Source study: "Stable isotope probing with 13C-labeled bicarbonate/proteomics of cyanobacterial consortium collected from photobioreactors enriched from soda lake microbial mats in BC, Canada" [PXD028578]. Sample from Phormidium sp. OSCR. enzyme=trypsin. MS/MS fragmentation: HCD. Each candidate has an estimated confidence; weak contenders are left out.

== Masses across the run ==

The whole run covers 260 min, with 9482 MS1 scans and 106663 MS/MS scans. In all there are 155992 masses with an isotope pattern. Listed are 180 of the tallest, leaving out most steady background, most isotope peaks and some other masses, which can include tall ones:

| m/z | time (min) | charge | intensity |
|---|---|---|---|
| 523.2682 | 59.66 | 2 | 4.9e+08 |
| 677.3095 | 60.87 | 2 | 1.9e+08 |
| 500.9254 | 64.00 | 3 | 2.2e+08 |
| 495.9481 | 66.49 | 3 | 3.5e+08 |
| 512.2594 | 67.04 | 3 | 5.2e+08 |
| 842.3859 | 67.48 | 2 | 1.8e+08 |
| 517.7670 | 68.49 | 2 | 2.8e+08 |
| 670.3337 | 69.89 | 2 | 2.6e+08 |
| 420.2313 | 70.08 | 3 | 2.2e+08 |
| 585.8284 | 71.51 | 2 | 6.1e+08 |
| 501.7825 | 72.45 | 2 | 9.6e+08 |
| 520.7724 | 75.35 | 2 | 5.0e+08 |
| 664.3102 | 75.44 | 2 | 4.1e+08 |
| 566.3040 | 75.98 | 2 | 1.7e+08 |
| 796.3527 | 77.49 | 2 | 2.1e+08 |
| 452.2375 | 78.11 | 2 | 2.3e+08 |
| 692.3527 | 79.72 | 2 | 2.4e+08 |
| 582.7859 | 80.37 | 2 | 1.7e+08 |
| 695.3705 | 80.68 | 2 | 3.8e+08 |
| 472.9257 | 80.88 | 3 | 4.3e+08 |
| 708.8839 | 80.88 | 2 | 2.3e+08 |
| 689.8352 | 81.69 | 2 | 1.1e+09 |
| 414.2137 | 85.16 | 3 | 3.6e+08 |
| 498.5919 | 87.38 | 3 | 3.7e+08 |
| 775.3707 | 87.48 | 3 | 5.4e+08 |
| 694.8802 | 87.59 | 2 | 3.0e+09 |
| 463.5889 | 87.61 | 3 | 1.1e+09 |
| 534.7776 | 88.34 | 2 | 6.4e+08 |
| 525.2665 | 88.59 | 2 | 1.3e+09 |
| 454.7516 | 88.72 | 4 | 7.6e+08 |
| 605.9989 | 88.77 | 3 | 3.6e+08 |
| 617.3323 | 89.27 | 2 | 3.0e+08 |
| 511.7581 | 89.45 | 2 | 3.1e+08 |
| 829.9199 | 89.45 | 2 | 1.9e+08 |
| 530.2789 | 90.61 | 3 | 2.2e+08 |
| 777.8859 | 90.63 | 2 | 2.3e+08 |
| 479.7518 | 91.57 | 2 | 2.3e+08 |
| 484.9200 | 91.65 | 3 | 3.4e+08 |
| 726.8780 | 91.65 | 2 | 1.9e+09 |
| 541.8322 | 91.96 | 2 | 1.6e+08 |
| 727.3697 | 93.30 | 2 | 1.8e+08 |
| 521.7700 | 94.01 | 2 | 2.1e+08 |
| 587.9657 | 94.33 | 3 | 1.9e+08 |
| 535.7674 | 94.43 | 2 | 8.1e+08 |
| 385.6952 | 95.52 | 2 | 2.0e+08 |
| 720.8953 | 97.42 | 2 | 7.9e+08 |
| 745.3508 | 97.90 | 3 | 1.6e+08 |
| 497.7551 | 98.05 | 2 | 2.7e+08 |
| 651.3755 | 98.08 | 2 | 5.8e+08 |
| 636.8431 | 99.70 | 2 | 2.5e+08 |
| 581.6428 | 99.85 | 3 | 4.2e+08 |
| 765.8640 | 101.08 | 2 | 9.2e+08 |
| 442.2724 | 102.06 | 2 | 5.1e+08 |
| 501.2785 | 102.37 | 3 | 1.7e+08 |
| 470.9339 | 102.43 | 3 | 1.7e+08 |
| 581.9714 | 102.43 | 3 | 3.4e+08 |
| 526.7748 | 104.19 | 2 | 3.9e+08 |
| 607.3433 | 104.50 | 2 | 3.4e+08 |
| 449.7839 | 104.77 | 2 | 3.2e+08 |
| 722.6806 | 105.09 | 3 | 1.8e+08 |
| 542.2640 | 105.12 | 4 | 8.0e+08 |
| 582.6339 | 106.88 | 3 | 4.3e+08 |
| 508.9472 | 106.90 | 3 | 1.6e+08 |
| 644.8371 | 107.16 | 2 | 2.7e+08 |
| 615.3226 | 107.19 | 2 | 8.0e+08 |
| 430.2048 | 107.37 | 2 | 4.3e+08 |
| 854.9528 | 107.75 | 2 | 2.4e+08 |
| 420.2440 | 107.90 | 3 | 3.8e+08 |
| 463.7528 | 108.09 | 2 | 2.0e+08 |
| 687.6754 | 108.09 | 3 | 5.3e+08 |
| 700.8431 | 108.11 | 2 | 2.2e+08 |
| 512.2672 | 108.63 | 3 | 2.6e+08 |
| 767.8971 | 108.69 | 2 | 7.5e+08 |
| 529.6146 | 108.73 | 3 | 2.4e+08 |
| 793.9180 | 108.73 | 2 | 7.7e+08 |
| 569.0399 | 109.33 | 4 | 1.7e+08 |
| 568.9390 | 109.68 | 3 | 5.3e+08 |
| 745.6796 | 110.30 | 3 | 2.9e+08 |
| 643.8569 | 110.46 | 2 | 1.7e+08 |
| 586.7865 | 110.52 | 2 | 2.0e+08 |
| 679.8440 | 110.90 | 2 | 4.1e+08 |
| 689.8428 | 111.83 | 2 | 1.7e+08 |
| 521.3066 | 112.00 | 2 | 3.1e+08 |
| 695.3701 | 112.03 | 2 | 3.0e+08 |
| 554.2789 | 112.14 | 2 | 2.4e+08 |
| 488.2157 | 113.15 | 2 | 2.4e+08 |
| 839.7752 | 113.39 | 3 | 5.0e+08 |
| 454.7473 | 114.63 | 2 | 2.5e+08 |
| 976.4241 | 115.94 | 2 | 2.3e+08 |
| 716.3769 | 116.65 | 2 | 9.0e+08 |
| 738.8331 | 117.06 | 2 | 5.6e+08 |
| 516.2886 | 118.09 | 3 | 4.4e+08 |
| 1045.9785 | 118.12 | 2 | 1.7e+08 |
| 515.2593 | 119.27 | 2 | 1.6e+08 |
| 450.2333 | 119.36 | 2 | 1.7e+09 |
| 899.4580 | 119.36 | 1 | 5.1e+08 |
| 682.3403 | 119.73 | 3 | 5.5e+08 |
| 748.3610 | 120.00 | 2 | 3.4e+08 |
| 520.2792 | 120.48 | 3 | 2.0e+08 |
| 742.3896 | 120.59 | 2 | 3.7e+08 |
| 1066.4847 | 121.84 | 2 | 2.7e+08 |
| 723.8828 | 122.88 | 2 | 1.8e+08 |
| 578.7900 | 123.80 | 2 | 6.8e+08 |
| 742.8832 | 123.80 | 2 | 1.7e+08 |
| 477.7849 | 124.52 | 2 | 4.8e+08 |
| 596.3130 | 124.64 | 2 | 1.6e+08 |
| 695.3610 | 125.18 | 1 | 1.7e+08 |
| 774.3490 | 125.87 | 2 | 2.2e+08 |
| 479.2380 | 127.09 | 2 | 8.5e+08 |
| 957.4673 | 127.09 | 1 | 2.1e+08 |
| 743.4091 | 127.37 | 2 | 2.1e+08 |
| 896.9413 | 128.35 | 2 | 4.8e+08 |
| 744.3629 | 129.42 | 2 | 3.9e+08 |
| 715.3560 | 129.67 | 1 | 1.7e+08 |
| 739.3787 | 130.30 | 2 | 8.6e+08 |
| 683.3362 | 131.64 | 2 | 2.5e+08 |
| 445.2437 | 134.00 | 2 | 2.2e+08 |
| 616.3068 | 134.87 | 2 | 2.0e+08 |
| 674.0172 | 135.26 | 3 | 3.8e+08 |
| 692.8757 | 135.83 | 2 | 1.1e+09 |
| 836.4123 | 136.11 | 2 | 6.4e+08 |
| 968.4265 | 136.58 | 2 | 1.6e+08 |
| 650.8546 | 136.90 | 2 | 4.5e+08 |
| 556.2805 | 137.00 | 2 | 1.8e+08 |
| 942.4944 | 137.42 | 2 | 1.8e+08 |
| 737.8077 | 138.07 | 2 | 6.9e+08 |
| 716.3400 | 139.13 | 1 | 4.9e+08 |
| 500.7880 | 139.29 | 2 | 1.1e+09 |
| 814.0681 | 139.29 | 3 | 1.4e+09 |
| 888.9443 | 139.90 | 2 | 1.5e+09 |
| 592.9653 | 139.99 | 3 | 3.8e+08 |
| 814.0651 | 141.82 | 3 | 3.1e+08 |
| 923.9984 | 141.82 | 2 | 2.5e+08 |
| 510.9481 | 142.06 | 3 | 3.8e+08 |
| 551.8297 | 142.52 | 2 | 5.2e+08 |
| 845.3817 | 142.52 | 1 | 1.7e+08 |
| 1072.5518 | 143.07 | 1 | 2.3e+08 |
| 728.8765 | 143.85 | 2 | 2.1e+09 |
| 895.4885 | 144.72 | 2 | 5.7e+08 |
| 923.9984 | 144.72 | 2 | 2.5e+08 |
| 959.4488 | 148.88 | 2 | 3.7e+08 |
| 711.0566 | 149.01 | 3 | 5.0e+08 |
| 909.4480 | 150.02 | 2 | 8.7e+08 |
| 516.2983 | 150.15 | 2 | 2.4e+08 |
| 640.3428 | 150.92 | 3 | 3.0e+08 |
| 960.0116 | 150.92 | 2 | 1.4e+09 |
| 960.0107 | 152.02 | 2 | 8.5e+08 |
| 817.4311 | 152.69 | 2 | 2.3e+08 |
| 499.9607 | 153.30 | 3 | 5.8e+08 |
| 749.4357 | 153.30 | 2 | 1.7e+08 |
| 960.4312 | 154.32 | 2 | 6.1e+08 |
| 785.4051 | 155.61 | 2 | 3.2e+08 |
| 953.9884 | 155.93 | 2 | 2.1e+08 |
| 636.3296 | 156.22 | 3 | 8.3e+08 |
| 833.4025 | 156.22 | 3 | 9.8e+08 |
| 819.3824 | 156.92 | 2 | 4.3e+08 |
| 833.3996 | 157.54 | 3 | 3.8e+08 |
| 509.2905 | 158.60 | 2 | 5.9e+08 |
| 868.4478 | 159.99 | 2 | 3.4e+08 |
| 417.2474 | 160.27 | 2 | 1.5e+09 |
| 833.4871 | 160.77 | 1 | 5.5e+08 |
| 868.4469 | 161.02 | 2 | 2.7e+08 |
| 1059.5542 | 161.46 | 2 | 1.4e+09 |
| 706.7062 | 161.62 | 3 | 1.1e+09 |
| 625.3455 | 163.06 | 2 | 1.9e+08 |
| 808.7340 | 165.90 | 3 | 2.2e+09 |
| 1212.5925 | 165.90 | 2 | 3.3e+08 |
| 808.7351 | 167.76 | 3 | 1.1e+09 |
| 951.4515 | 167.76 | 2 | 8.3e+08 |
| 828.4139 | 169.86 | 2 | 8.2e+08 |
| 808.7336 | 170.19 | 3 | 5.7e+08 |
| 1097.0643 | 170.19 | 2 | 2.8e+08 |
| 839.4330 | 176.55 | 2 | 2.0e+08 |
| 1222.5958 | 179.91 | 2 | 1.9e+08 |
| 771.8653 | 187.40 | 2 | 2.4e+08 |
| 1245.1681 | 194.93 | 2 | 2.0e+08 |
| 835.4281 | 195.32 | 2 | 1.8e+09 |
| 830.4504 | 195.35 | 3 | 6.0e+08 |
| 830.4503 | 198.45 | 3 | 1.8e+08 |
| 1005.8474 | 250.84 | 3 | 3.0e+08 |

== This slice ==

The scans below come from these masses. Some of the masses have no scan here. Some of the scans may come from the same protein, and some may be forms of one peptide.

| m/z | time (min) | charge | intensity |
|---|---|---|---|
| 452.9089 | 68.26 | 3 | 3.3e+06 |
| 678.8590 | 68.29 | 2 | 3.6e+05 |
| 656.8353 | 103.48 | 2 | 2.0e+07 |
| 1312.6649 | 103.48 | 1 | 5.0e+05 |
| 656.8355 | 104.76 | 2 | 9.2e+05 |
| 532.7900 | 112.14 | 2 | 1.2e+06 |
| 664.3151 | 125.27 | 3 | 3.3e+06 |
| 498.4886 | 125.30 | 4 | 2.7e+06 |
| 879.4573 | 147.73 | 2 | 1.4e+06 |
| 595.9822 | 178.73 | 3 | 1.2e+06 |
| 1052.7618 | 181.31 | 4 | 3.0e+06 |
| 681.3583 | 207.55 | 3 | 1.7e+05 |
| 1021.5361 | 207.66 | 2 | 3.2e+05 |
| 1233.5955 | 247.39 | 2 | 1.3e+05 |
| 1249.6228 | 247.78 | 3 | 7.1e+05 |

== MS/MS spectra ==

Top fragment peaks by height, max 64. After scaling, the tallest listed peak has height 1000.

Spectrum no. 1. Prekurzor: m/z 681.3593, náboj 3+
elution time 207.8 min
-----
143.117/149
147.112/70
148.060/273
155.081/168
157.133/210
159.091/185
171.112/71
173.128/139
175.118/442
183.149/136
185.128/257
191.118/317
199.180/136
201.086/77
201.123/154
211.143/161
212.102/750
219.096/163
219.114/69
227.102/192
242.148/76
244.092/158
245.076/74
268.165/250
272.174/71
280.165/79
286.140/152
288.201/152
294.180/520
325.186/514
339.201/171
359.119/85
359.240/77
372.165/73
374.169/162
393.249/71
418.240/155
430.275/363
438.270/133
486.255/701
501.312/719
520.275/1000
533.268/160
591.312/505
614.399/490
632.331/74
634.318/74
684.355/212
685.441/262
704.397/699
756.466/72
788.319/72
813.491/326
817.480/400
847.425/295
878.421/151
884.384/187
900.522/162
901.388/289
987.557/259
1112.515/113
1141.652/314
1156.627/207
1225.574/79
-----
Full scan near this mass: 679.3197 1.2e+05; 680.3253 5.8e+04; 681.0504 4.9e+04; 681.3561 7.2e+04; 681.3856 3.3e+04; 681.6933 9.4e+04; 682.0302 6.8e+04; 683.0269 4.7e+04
Ion assignments: y1 +K 147.11, y2 +F 294.18, y4 +PE 520.28, y5 +A 591.31, y6 +L 704.40, y7 +L 817.48, y10 +PNL 1141.65, b2 +AF 219.11, b7 788.32, b11 1225.57, b8-NH3 884.38, a2 191.12, int. PNL 325.19, int. DEN 359.12, int. PEF 374.17, int. LPNL 438.27
Peptide call: AFDENPNLPNLLLAPEFK 0.99
Likely interfering peptide: LAAEEGLLSGISSGAALAAAIR, charge 3, m/z 681.05; its peaks: y1 175.12, b2 185.13, y2 288.20, y3 359.24, y4 430.28, y5 501.31, y6 614.40, b7 684.36, y8 756.47, y9 813.49, y10 900.52, y11 987.56

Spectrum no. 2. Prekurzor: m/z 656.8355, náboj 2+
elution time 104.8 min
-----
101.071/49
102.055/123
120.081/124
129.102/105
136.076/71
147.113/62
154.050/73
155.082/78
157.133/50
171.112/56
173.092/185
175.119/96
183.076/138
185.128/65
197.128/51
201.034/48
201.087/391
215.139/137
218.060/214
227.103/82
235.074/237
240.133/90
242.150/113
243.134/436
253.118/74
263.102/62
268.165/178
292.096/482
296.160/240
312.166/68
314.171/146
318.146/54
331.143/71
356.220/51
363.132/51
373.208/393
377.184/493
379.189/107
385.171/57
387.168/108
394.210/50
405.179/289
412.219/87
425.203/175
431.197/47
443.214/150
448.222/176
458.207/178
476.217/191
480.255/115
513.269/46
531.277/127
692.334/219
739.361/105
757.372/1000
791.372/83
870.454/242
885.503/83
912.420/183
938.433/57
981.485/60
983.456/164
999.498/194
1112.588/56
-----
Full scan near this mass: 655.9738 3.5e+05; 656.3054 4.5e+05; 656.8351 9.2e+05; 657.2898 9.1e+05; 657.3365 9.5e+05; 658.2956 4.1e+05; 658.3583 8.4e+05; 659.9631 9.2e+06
Ion assignments: y1 +K 147.11, y3 +PE 373.21, y5 +GT 531.28, y7 +PE 757.37, y7²⁺ 379.19, y8 +L 870.45, y9 +E 999.50, y10 +I 1112.59, b2 +EA 201.09, b3 +I 314.17, b4 +E 443.21, y1-H2O 129.10, y5-H2O 513.27, y7-H2O 739.36, y9-H2O 981.49, b2-H2O 183.08, b3-H2O 296.16, b4-H2O 425.20, a1 102.06, a2 173.09, int. AI-CO 157.13, int. AI 185.13, int. IE-CO 215.14, int. PE 227.10, int. IE 243.13, int. IEL 356.22, int. PEGT 385.17
Peptide call: EAIELPEGTPEK 0.99

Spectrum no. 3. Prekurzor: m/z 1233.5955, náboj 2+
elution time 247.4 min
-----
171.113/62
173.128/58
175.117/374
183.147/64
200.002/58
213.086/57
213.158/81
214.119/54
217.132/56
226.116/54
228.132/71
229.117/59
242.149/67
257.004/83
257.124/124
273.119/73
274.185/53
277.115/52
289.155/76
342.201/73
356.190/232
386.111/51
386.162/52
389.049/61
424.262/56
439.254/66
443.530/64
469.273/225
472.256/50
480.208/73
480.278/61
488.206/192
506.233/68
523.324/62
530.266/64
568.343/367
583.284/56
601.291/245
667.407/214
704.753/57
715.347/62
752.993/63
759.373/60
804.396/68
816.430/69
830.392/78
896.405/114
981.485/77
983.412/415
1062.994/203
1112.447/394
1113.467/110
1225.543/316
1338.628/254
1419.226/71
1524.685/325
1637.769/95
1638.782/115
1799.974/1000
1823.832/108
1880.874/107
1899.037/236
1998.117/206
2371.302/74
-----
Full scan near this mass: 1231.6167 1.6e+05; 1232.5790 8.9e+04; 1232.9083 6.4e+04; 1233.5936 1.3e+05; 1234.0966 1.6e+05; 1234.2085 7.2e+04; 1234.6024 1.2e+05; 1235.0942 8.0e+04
Ion assignments: no assignments
Peptide call: no confident match

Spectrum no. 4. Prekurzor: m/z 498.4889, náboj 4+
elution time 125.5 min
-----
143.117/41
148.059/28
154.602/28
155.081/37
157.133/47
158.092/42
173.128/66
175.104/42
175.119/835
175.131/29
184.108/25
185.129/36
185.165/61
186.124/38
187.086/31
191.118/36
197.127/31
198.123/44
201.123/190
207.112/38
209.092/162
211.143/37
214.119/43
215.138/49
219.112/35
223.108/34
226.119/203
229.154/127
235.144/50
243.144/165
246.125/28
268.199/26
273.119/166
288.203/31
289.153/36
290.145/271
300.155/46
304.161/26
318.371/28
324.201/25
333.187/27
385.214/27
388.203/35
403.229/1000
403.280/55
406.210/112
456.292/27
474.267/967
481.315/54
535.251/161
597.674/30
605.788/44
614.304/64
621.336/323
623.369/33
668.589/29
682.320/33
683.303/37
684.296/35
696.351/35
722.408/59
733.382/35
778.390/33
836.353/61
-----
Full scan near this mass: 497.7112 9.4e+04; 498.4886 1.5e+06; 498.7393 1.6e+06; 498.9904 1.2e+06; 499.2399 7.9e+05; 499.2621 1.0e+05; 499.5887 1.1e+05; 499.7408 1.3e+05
Ion assignments: y1 +R 175.12, y2 +D 290.15, y3 +L 403.23, y4 +A 474.27, y5 +F 621.34, b2 +NK 243.14, b3 +Y 406.21, b4 +E 535.25, b5 +F 682.32, b10²⁺ 605.79, y1-NH3 158.09, y2-NH3 273.12, b2-NH3 226.12, int. AL-CO 157.13, int. AL 185.13, int. FA-CO 191.12, int. FA 219.11, int. ALD 300.16
Peptide call: NKYEFDKDLGC(cam)FALDR 0.99

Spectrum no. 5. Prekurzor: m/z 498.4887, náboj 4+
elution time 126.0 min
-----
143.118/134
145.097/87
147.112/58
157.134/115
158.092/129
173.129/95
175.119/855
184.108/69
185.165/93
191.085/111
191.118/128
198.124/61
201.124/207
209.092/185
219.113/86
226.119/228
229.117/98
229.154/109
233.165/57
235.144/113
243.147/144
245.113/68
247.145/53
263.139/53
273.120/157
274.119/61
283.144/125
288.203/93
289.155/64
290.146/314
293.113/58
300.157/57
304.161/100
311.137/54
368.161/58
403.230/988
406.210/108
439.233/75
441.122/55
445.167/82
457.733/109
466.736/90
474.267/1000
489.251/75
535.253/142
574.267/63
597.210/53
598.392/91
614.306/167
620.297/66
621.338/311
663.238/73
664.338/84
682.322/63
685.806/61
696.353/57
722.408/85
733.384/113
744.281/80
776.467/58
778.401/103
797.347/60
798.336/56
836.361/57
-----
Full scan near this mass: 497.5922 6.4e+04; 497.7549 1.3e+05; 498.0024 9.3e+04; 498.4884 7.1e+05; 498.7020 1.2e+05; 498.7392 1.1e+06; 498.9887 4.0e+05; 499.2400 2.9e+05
Same precursor as scan 4. The peaks in common include scan 4's b3, b4, b5, y1, y2, y3, y4 and y5.
Ion assignments: y1 +R 175.12, y2 +D 290.15, y3 +L 403.23, y4 +A 474.27, y5 +F 621.34, b2 +NK 243.15, b3 +Y 406.21, b4 +E 535.25, b5 +F 682.32, b6 +D 797.35, b11²⁺ 685.81, y1-NH3 158.09, y2-NH3 273.12, b2-NH3 226.12, int. FA-CO 191.12, int. DL-CO 201.12, int. FA 219.11, int. DL 229.12, int. YE 293.11, int. ALD 300.16
Peptide call: NKYEFDKDLGC(cam)FALDR 0.99

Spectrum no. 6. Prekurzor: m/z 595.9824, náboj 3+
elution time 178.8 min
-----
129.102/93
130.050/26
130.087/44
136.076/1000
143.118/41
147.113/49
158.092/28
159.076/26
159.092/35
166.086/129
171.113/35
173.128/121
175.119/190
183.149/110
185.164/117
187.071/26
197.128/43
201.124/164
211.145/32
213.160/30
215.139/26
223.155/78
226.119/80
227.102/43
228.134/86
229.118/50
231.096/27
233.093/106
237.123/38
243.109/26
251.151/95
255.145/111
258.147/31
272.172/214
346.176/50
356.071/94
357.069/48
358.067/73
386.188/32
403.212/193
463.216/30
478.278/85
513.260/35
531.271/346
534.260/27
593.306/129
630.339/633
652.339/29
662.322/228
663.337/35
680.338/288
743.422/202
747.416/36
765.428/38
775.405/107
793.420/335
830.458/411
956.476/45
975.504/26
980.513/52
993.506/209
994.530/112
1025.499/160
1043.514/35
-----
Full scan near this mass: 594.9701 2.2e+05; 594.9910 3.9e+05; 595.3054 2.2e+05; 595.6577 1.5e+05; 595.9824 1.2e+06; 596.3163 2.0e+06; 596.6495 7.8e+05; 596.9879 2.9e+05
Ion assignments: y1 +R 175.12, y2 +P 272.17, y3 +M 403.21, y4 +Q 531.27, y5 +V 630.34, y6 +I 743.42, y7 +S 830.46, b2 +HL 251.15, b5 +GGL 478.28, b6 +D 593.31, b7 +S 680.34, b8 +L 793.42, b9 +Y 956.48, b10 +S 1043.51, y1-NH3 158.09, y2-NH3 255.15, y3-NH3 386.19, y8-H2O 975.50, b7-H2O 662.32, b8-H2O 775.41, b10-H2O 1025.50, b10-H2O²⁺ 513.26, a2 223.16, a7 652.34, a8 765.43, int. LG-CO 143.12, int. LG 171.11, int. SL-CO 173.13, int. IV-CO 185.16, int. SL 201.12, int. IV 213.16, int. VQ 228.13, int. LD 229.12, imm(Y) 136.08
Peptide call: HLGGLDSLYSIVQMPR 0.99

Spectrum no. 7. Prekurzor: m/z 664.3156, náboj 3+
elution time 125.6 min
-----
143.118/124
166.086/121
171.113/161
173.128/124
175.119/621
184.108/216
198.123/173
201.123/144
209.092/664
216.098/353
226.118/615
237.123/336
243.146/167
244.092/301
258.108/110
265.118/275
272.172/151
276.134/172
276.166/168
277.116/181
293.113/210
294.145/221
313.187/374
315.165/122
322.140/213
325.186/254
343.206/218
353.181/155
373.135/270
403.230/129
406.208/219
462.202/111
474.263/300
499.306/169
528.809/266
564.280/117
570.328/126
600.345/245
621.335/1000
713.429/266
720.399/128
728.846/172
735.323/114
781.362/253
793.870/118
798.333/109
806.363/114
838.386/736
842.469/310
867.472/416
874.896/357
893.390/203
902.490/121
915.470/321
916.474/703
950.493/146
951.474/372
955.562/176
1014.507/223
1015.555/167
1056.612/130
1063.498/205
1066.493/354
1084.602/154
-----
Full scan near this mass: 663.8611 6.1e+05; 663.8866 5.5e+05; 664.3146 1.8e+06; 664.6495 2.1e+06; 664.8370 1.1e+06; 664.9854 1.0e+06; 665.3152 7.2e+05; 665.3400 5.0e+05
Same neutral mass as scan 5, in a different charge state and at about the same time. Recurring here: scan 5's b2, b3, y1, y3, y4 and y5.
Ion assignments: y1 +R 175.12, y3 +LD 403.23, y4 +A 474.26, y5 +F 621.34, y6 +C(cam) 781.36, y7 +G 838.39, y8 +L 951.47, y9 +D 1066.49, y12²⁺ +FDK 728.85, y14²⁺ +YE 874.90, b2 +NK 243.15, b3 +Y 406.21, b2-NH3 226.12
Peptide call: NKYEFDKDLGC(cam)FALDR 0.99

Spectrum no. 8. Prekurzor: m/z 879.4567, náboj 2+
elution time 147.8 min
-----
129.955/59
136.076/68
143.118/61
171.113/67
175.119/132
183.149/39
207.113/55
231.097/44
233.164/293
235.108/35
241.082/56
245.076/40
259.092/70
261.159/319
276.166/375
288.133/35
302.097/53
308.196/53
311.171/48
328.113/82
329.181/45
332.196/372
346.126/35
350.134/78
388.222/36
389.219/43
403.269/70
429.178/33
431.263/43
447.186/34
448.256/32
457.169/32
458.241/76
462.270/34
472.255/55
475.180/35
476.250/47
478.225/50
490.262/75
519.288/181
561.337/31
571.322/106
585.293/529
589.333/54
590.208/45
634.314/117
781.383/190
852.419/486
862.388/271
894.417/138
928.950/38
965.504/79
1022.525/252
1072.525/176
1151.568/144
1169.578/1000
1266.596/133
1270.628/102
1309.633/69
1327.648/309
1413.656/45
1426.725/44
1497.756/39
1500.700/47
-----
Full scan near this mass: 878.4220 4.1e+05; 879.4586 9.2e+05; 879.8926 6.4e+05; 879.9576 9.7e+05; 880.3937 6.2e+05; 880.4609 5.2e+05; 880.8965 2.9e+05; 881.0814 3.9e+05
Ion assignments: y1 +R 175.12, y2 +T 276.17, y4 +SD 478.23, y8 862.39, y10 +PL 1072.53, y11 +P 1169.58, y11²⁺ 585.29, y12 +T 1270.63, y13 +G 1327.65, y14 +V 1426.73, y15 +A 1497.76, b2 +FI 261.16, b3 +A 332.20, b4 +V 431.26, b6 +GT 589.33, y11-H2O 1151.57, y13-H2O 1309.63, b6-H2O 571.32, a2 233.16, a4 403.27, a6 561.34, int. AV-CO 143.12, int. AV 171.11, int. PPL 308.20, int. AVGT 329.18
Peptide call: FIAVGTPPLPTGESDTR 0.99

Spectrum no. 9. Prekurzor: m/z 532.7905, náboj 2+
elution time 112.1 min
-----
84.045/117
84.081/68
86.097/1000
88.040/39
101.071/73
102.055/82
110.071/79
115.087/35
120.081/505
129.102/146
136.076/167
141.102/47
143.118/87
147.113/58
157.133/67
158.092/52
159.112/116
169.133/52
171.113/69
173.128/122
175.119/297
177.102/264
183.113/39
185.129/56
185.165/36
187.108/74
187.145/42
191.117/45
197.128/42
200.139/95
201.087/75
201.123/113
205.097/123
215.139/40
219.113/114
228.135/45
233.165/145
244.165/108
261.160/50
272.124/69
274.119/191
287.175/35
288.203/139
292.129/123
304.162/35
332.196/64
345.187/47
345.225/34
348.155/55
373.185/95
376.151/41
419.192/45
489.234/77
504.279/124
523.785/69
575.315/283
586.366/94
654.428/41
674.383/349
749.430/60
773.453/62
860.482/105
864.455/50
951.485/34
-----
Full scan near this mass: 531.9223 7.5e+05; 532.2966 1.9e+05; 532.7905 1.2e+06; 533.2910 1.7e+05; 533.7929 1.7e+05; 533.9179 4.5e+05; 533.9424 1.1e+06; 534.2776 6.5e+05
Ion assignments: y1 +R 175.12, y2 +I 288.20, y4 +SE 504.28, y5 +A 575.32, y6 +V 674.38, y7 +V 773.45, y8 +S 860.48, b2 +GF 205.10, b3 +S 292.13, y1-NH3 158.09, b3-H2O 274.12, b4-H2O 373.19, a2 177.10, precursor-H2O²⁺ 523.79, int. VA-CO 143.12, int. SV-CO 159.11, int. VA 171.11, int. SV 187.11, imm(E-H2O) 84.05, imm(L/I) 86.10, imm(E) 102.06, imm(F) 120.08
Peptide call: GFSVVASEIR 0.99

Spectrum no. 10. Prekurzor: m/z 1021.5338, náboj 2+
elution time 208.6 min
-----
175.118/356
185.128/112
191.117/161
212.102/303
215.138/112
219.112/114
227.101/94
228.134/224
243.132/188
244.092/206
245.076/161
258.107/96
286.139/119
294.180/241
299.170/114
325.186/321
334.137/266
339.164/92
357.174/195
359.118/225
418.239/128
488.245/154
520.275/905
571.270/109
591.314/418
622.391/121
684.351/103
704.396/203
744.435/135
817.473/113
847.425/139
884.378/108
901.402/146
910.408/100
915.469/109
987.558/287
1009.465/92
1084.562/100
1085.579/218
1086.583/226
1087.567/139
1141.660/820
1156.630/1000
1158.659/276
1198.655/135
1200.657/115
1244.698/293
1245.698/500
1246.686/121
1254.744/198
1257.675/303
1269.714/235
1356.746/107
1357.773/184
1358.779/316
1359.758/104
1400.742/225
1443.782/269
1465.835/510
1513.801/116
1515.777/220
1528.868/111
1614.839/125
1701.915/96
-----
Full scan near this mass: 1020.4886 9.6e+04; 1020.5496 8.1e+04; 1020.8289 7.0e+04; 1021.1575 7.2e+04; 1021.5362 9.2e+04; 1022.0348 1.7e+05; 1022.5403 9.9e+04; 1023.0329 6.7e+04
Same neutral mass as scan 1, in a different charge state. The peaks in common include scan 1's b2, y2, y4, y5, y6, y7 and y10.
Ion assignments: y2 +FK 294.18, y4 +PE 520.28, y5 +A 591.31, y6 +L 704.40, y7 +L 817.47, y10 +PNL 1141.66, y11 +L 1254.74, y13 +PN 1465.84, b2 +AF 219.11, b3 +D 334.14, b8 901.40, b8-NH3 884.38, a2 191.12, int. PNL 325.19, int. DEN 359.12, int. PNLLLA 622.39
Peptide call: AFDENPNLPNLLLAPEFK 0.99

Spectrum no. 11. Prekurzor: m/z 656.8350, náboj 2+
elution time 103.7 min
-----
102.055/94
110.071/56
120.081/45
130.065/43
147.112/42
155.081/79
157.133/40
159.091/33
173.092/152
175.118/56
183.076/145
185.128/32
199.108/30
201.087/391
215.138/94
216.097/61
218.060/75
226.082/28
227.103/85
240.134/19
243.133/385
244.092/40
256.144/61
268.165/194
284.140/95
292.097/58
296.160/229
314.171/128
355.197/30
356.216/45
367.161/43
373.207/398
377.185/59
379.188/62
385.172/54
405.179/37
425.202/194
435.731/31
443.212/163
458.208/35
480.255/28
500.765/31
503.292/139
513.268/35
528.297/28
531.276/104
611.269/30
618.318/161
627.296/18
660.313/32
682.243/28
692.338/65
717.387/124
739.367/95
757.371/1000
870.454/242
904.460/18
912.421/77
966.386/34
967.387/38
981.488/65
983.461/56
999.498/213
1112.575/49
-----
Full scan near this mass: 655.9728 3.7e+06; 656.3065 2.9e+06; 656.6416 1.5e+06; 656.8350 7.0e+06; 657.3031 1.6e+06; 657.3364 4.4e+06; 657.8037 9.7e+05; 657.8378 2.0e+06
The same precursor as scan 2. Recurring here: that scan's y1, y3, y5, y7, y7²⁺, y8, y9 and y10.
Ion assignments: y1 +K 147.11, y3 +PE 373.21, y5 +GT 531.28, y6 +E 660.31, y7 +P 757.37, y7²⁺ 379.19, y8 +L 870.45, y8²⁺ 435.73, y9 +E 999.50, y10 +I 1112.58, b2 +EA 201.09, b3 +I 314.17, b4 +E 443.21, y3-H2O 355.20, y5-H2O 513.27, y7-H2O 739.37, y9-H2O 981.49, b2-H2O 183.08, b3-H2O 296.16, b4-H2O 425.20, a1 102.06, a2 173.09, int. AI-CO 157.13, int. AI 185.13, int. TP 199.11, int. IE-CO 215.14, int. PE 227.10, int. IE 243.13, int. IEL 356.22, int. PEGT 385.17, int. PEGTPE 611.27
Peptide call: EAIELPEGTPEK 0.99

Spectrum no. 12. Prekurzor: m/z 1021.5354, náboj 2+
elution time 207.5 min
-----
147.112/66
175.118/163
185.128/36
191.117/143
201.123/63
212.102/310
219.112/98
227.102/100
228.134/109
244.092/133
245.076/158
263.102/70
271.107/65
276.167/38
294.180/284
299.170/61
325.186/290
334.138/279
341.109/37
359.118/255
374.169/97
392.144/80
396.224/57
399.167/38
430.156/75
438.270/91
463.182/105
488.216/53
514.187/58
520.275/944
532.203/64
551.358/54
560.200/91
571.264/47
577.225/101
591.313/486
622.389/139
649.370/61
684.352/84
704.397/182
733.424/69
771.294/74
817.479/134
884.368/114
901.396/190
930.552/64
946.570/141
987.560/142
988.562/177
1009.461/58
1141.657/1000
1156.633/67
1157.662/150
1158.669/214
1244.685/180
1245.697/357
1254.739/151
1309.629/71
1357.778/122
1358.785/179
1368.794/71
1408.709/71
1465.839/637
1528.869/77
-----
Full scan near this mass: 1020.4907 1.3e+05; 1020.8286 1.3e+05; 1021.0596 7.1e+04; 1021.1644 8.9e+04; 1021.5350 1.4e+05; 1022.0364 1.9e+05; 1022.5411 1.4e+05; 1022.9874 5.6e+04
Same neutral mass as scan 1, in a different charge state and at about the same time. Shared peaks include scan 1's b2, y1, y2, y4, y5, y6, y7 and y10.
Ion assignments: y1 +K 147.11, y2 +F 294.18, y4 +PE 520.28, y5 +A 591.31, y6 +L 704.40, y7 +L 817.48, y8 +L 930.55, y10 +PN 1141.66, y11 +L 1254.74, y12 +N 1368.79, y13 +P 1465.84, y13²⁺ 733.42, b2 +AF 219.11, b3 +D 334.14, b4 +E 463.18, b5 +N 577.23, b8 +PNL 901.40, b5-NH3 560.20, b7-NH3 771.29, b8-NH3 884.37, a2 191.12, int. LA 185.13, int. NP 212.10, int. PE 227.10, int. NL 228.13, int. EN 244.09, int. DE 245.08, int. FD 263.10, int. PNL 325.19, int. DEN-H2O 341.11, int. DEN 359.12, int. PEF 374.17, int. FDE 392.14, int. LPNL 438.27, int. PNLLLA 622.39
Peptide call: AFDENPNLPNLLLAPEFK 0.99

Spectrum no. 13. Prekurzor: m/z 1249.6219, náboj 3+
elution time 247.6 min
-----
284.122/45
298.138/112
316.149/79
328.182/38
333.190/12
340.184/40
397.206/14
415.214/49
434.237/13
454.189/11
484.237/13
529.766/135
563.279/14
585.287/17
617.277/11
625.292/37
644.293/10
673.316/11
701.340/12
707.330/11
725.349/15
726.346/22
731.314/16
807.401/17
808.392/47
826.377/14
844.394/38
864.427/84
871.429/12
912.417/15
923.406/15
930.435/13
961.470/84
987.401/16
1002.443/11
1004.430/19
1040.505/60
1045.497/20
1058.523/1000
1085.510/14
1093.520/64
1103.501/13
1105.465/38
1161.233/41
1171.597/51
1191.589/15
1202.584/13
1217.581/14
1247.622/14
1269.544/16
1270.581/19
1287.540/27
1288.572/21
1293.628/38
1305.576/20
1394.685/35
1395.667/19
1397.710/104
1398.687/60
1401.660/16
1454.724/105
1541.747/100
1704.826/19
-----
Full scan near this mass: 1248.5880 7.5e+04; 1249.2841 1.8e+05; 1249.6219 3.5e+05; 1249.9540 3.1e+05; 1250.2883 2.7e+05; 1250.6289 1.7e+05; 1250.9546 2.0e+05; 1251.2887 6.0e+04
Ion assignments: y2 +WK 333.19, y3 +T 434.24, y4 +E 563.28, y6 +PF 807.40, y7 +G 864.43, y8 +P 961.47, y9 +P 1058.52, y9²⁺ 529.77, y10 +L 1171.60, y12 +PE 1397.71, y13 +G 1454.72, y14 +S 1541.75, b3 +DSI 316.15, b4 +V 415.21, b6 +DS 617.28, b11 1105.47, b13 +SL 1305.58, y9-H2O 1040.51, b3-H2O 298.14, b4-H2O 397.21, int. GPE 284.12, int. IVD 328.18, int. PEL 340.18, int. PPGPFE 625.29
Peptide call: DSIVDSSNDATSLIVDVLTGTTSGPELPPGPFETWK as its M+1 isotope 0.90

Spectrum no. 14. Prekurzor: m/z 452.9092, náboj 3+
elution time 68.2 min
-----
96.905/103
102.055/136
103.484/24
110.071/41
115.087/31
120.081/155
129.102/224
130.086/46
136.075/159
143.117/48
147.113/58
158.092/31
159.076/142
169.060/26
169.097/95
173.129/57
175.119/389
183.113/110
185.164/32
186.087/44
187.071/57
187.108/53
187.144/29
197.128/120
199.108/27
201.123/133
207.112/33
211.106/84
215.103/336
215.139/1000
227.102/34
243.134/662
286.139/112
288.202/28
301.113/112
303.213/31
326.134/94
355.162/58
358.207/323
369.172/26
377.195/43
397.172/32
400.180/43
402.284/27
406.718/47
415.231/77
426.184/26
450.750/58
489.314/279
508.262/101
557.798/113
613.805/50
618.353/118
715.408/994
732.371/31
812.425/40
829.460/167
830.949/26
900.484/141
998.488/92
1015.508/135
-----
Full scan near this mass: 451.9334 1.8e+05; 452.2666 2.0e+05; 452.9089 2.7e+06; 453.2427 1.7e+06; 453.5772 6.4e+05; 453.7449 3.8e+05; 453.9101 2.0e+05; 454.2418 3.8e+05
Ion assignments: y1 +R 175.12, y2 +K 303.21, y3 +V 402.28, y4 +S 489.31, y5 +E 618.35, y6 +P 715.41, y6²⁺ 358.21, y7 +N 829.46, y7²⁺ 415.23, y8 +A 900.48, y8²⁺ 450.75, y9 +D 1015.51, y9²⁺ 508.26, y10²⁺ +V 557.80, b2 +LE 243.13, y1-NH3 158.09, y7-NH3 812.43, y7-NH3²⁺ 406.72, y9-NH3 998.49, y11-NH3²⁺ 613.81, a2 215.14, int. DA-CO 159.08, int. SV-H2O 169.10, int. AN 186.09, int. DA 187.07, int. SV 187.11, int. PE-CO 199.11, int. VD 215.10, int. PE 227.10, int. VDA 286.14, int. DAN 301.11, int. VDAN 400.18, imm(E) 102.06
Peptide call: LEVDANPESVKR 0.99

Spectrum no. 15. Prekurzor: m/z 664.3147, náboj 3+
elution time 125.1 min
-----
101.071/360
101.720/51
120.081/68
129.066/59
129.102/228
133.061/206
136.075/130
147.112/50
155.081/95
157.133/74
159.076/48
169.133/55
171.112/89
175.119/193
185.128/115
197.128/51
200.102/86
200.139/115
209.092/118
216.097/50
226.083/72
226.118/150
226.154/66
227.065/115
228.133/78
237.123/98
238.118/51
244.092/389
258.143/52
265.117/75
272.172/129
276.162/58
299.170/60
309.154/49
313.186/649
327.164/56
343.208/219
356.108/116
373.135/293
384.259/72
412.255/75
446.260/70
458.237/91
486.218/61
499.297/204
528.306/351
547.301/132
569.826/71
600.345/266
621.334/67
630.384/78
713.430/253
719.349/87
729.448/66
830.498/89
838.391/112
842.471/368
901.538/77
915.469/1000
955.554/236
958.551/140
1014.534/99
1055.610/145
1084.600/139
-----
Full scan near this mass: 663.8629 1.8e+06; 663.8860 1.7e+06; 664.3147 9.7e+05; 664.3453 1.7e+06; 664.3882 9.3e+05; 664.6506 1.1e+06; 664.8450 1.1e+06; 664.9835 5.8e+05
Same precursor as scan 7. Shared peaks include scan 7's y1, y5 and y7.
Ion assignments: y1 +R 175.12, y5 621.33, y7 +GC(cam) 838.39, b2-NH3 226.12, imm(F) 120.08, imm(Y) 136.08
Peptide call: NKYEFDKDLGC(cam)FALDR 0.60

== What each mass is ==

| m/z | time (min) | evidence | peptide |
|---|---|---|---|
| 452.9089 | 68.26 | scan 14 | LEVDANPESVKR |
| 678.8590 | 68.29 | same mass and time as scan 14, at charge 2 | LEVDANPESVKR |
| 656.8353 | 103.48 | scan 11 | EAIELPEGTPEK |
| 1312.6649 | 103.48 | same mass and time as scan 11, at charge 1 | EAIELPEGTPEK |
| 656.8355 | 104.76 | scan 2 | EAIELPEGTPEK |
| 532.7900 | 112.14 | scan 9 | GFSVVASEIR |
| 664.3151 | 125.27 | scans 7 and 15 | NKYEFDKDLGC(cam)FALDR |
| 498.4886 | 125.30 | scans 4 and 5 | NKYEFDKDLGC(cam)FALDR |
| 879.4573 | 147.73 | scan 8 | FIAVGTPPLPTGESDTR |
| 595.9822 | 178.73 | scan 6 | HLGGLDSLYSIVQMPR |
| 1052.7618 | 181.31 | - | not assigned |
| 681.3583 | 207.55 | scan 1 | AFDENPNLPNLLLAPEFK |
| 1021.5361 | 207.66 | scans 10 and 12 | AFDENPNLPNLLLAPEFK |
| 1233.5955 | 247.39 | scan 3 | not assigned |
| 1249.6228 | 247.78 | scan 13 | DSIVDSSNDATSLIVDVLTGTTSGPELPPGPFETWK as its M+1 isotope |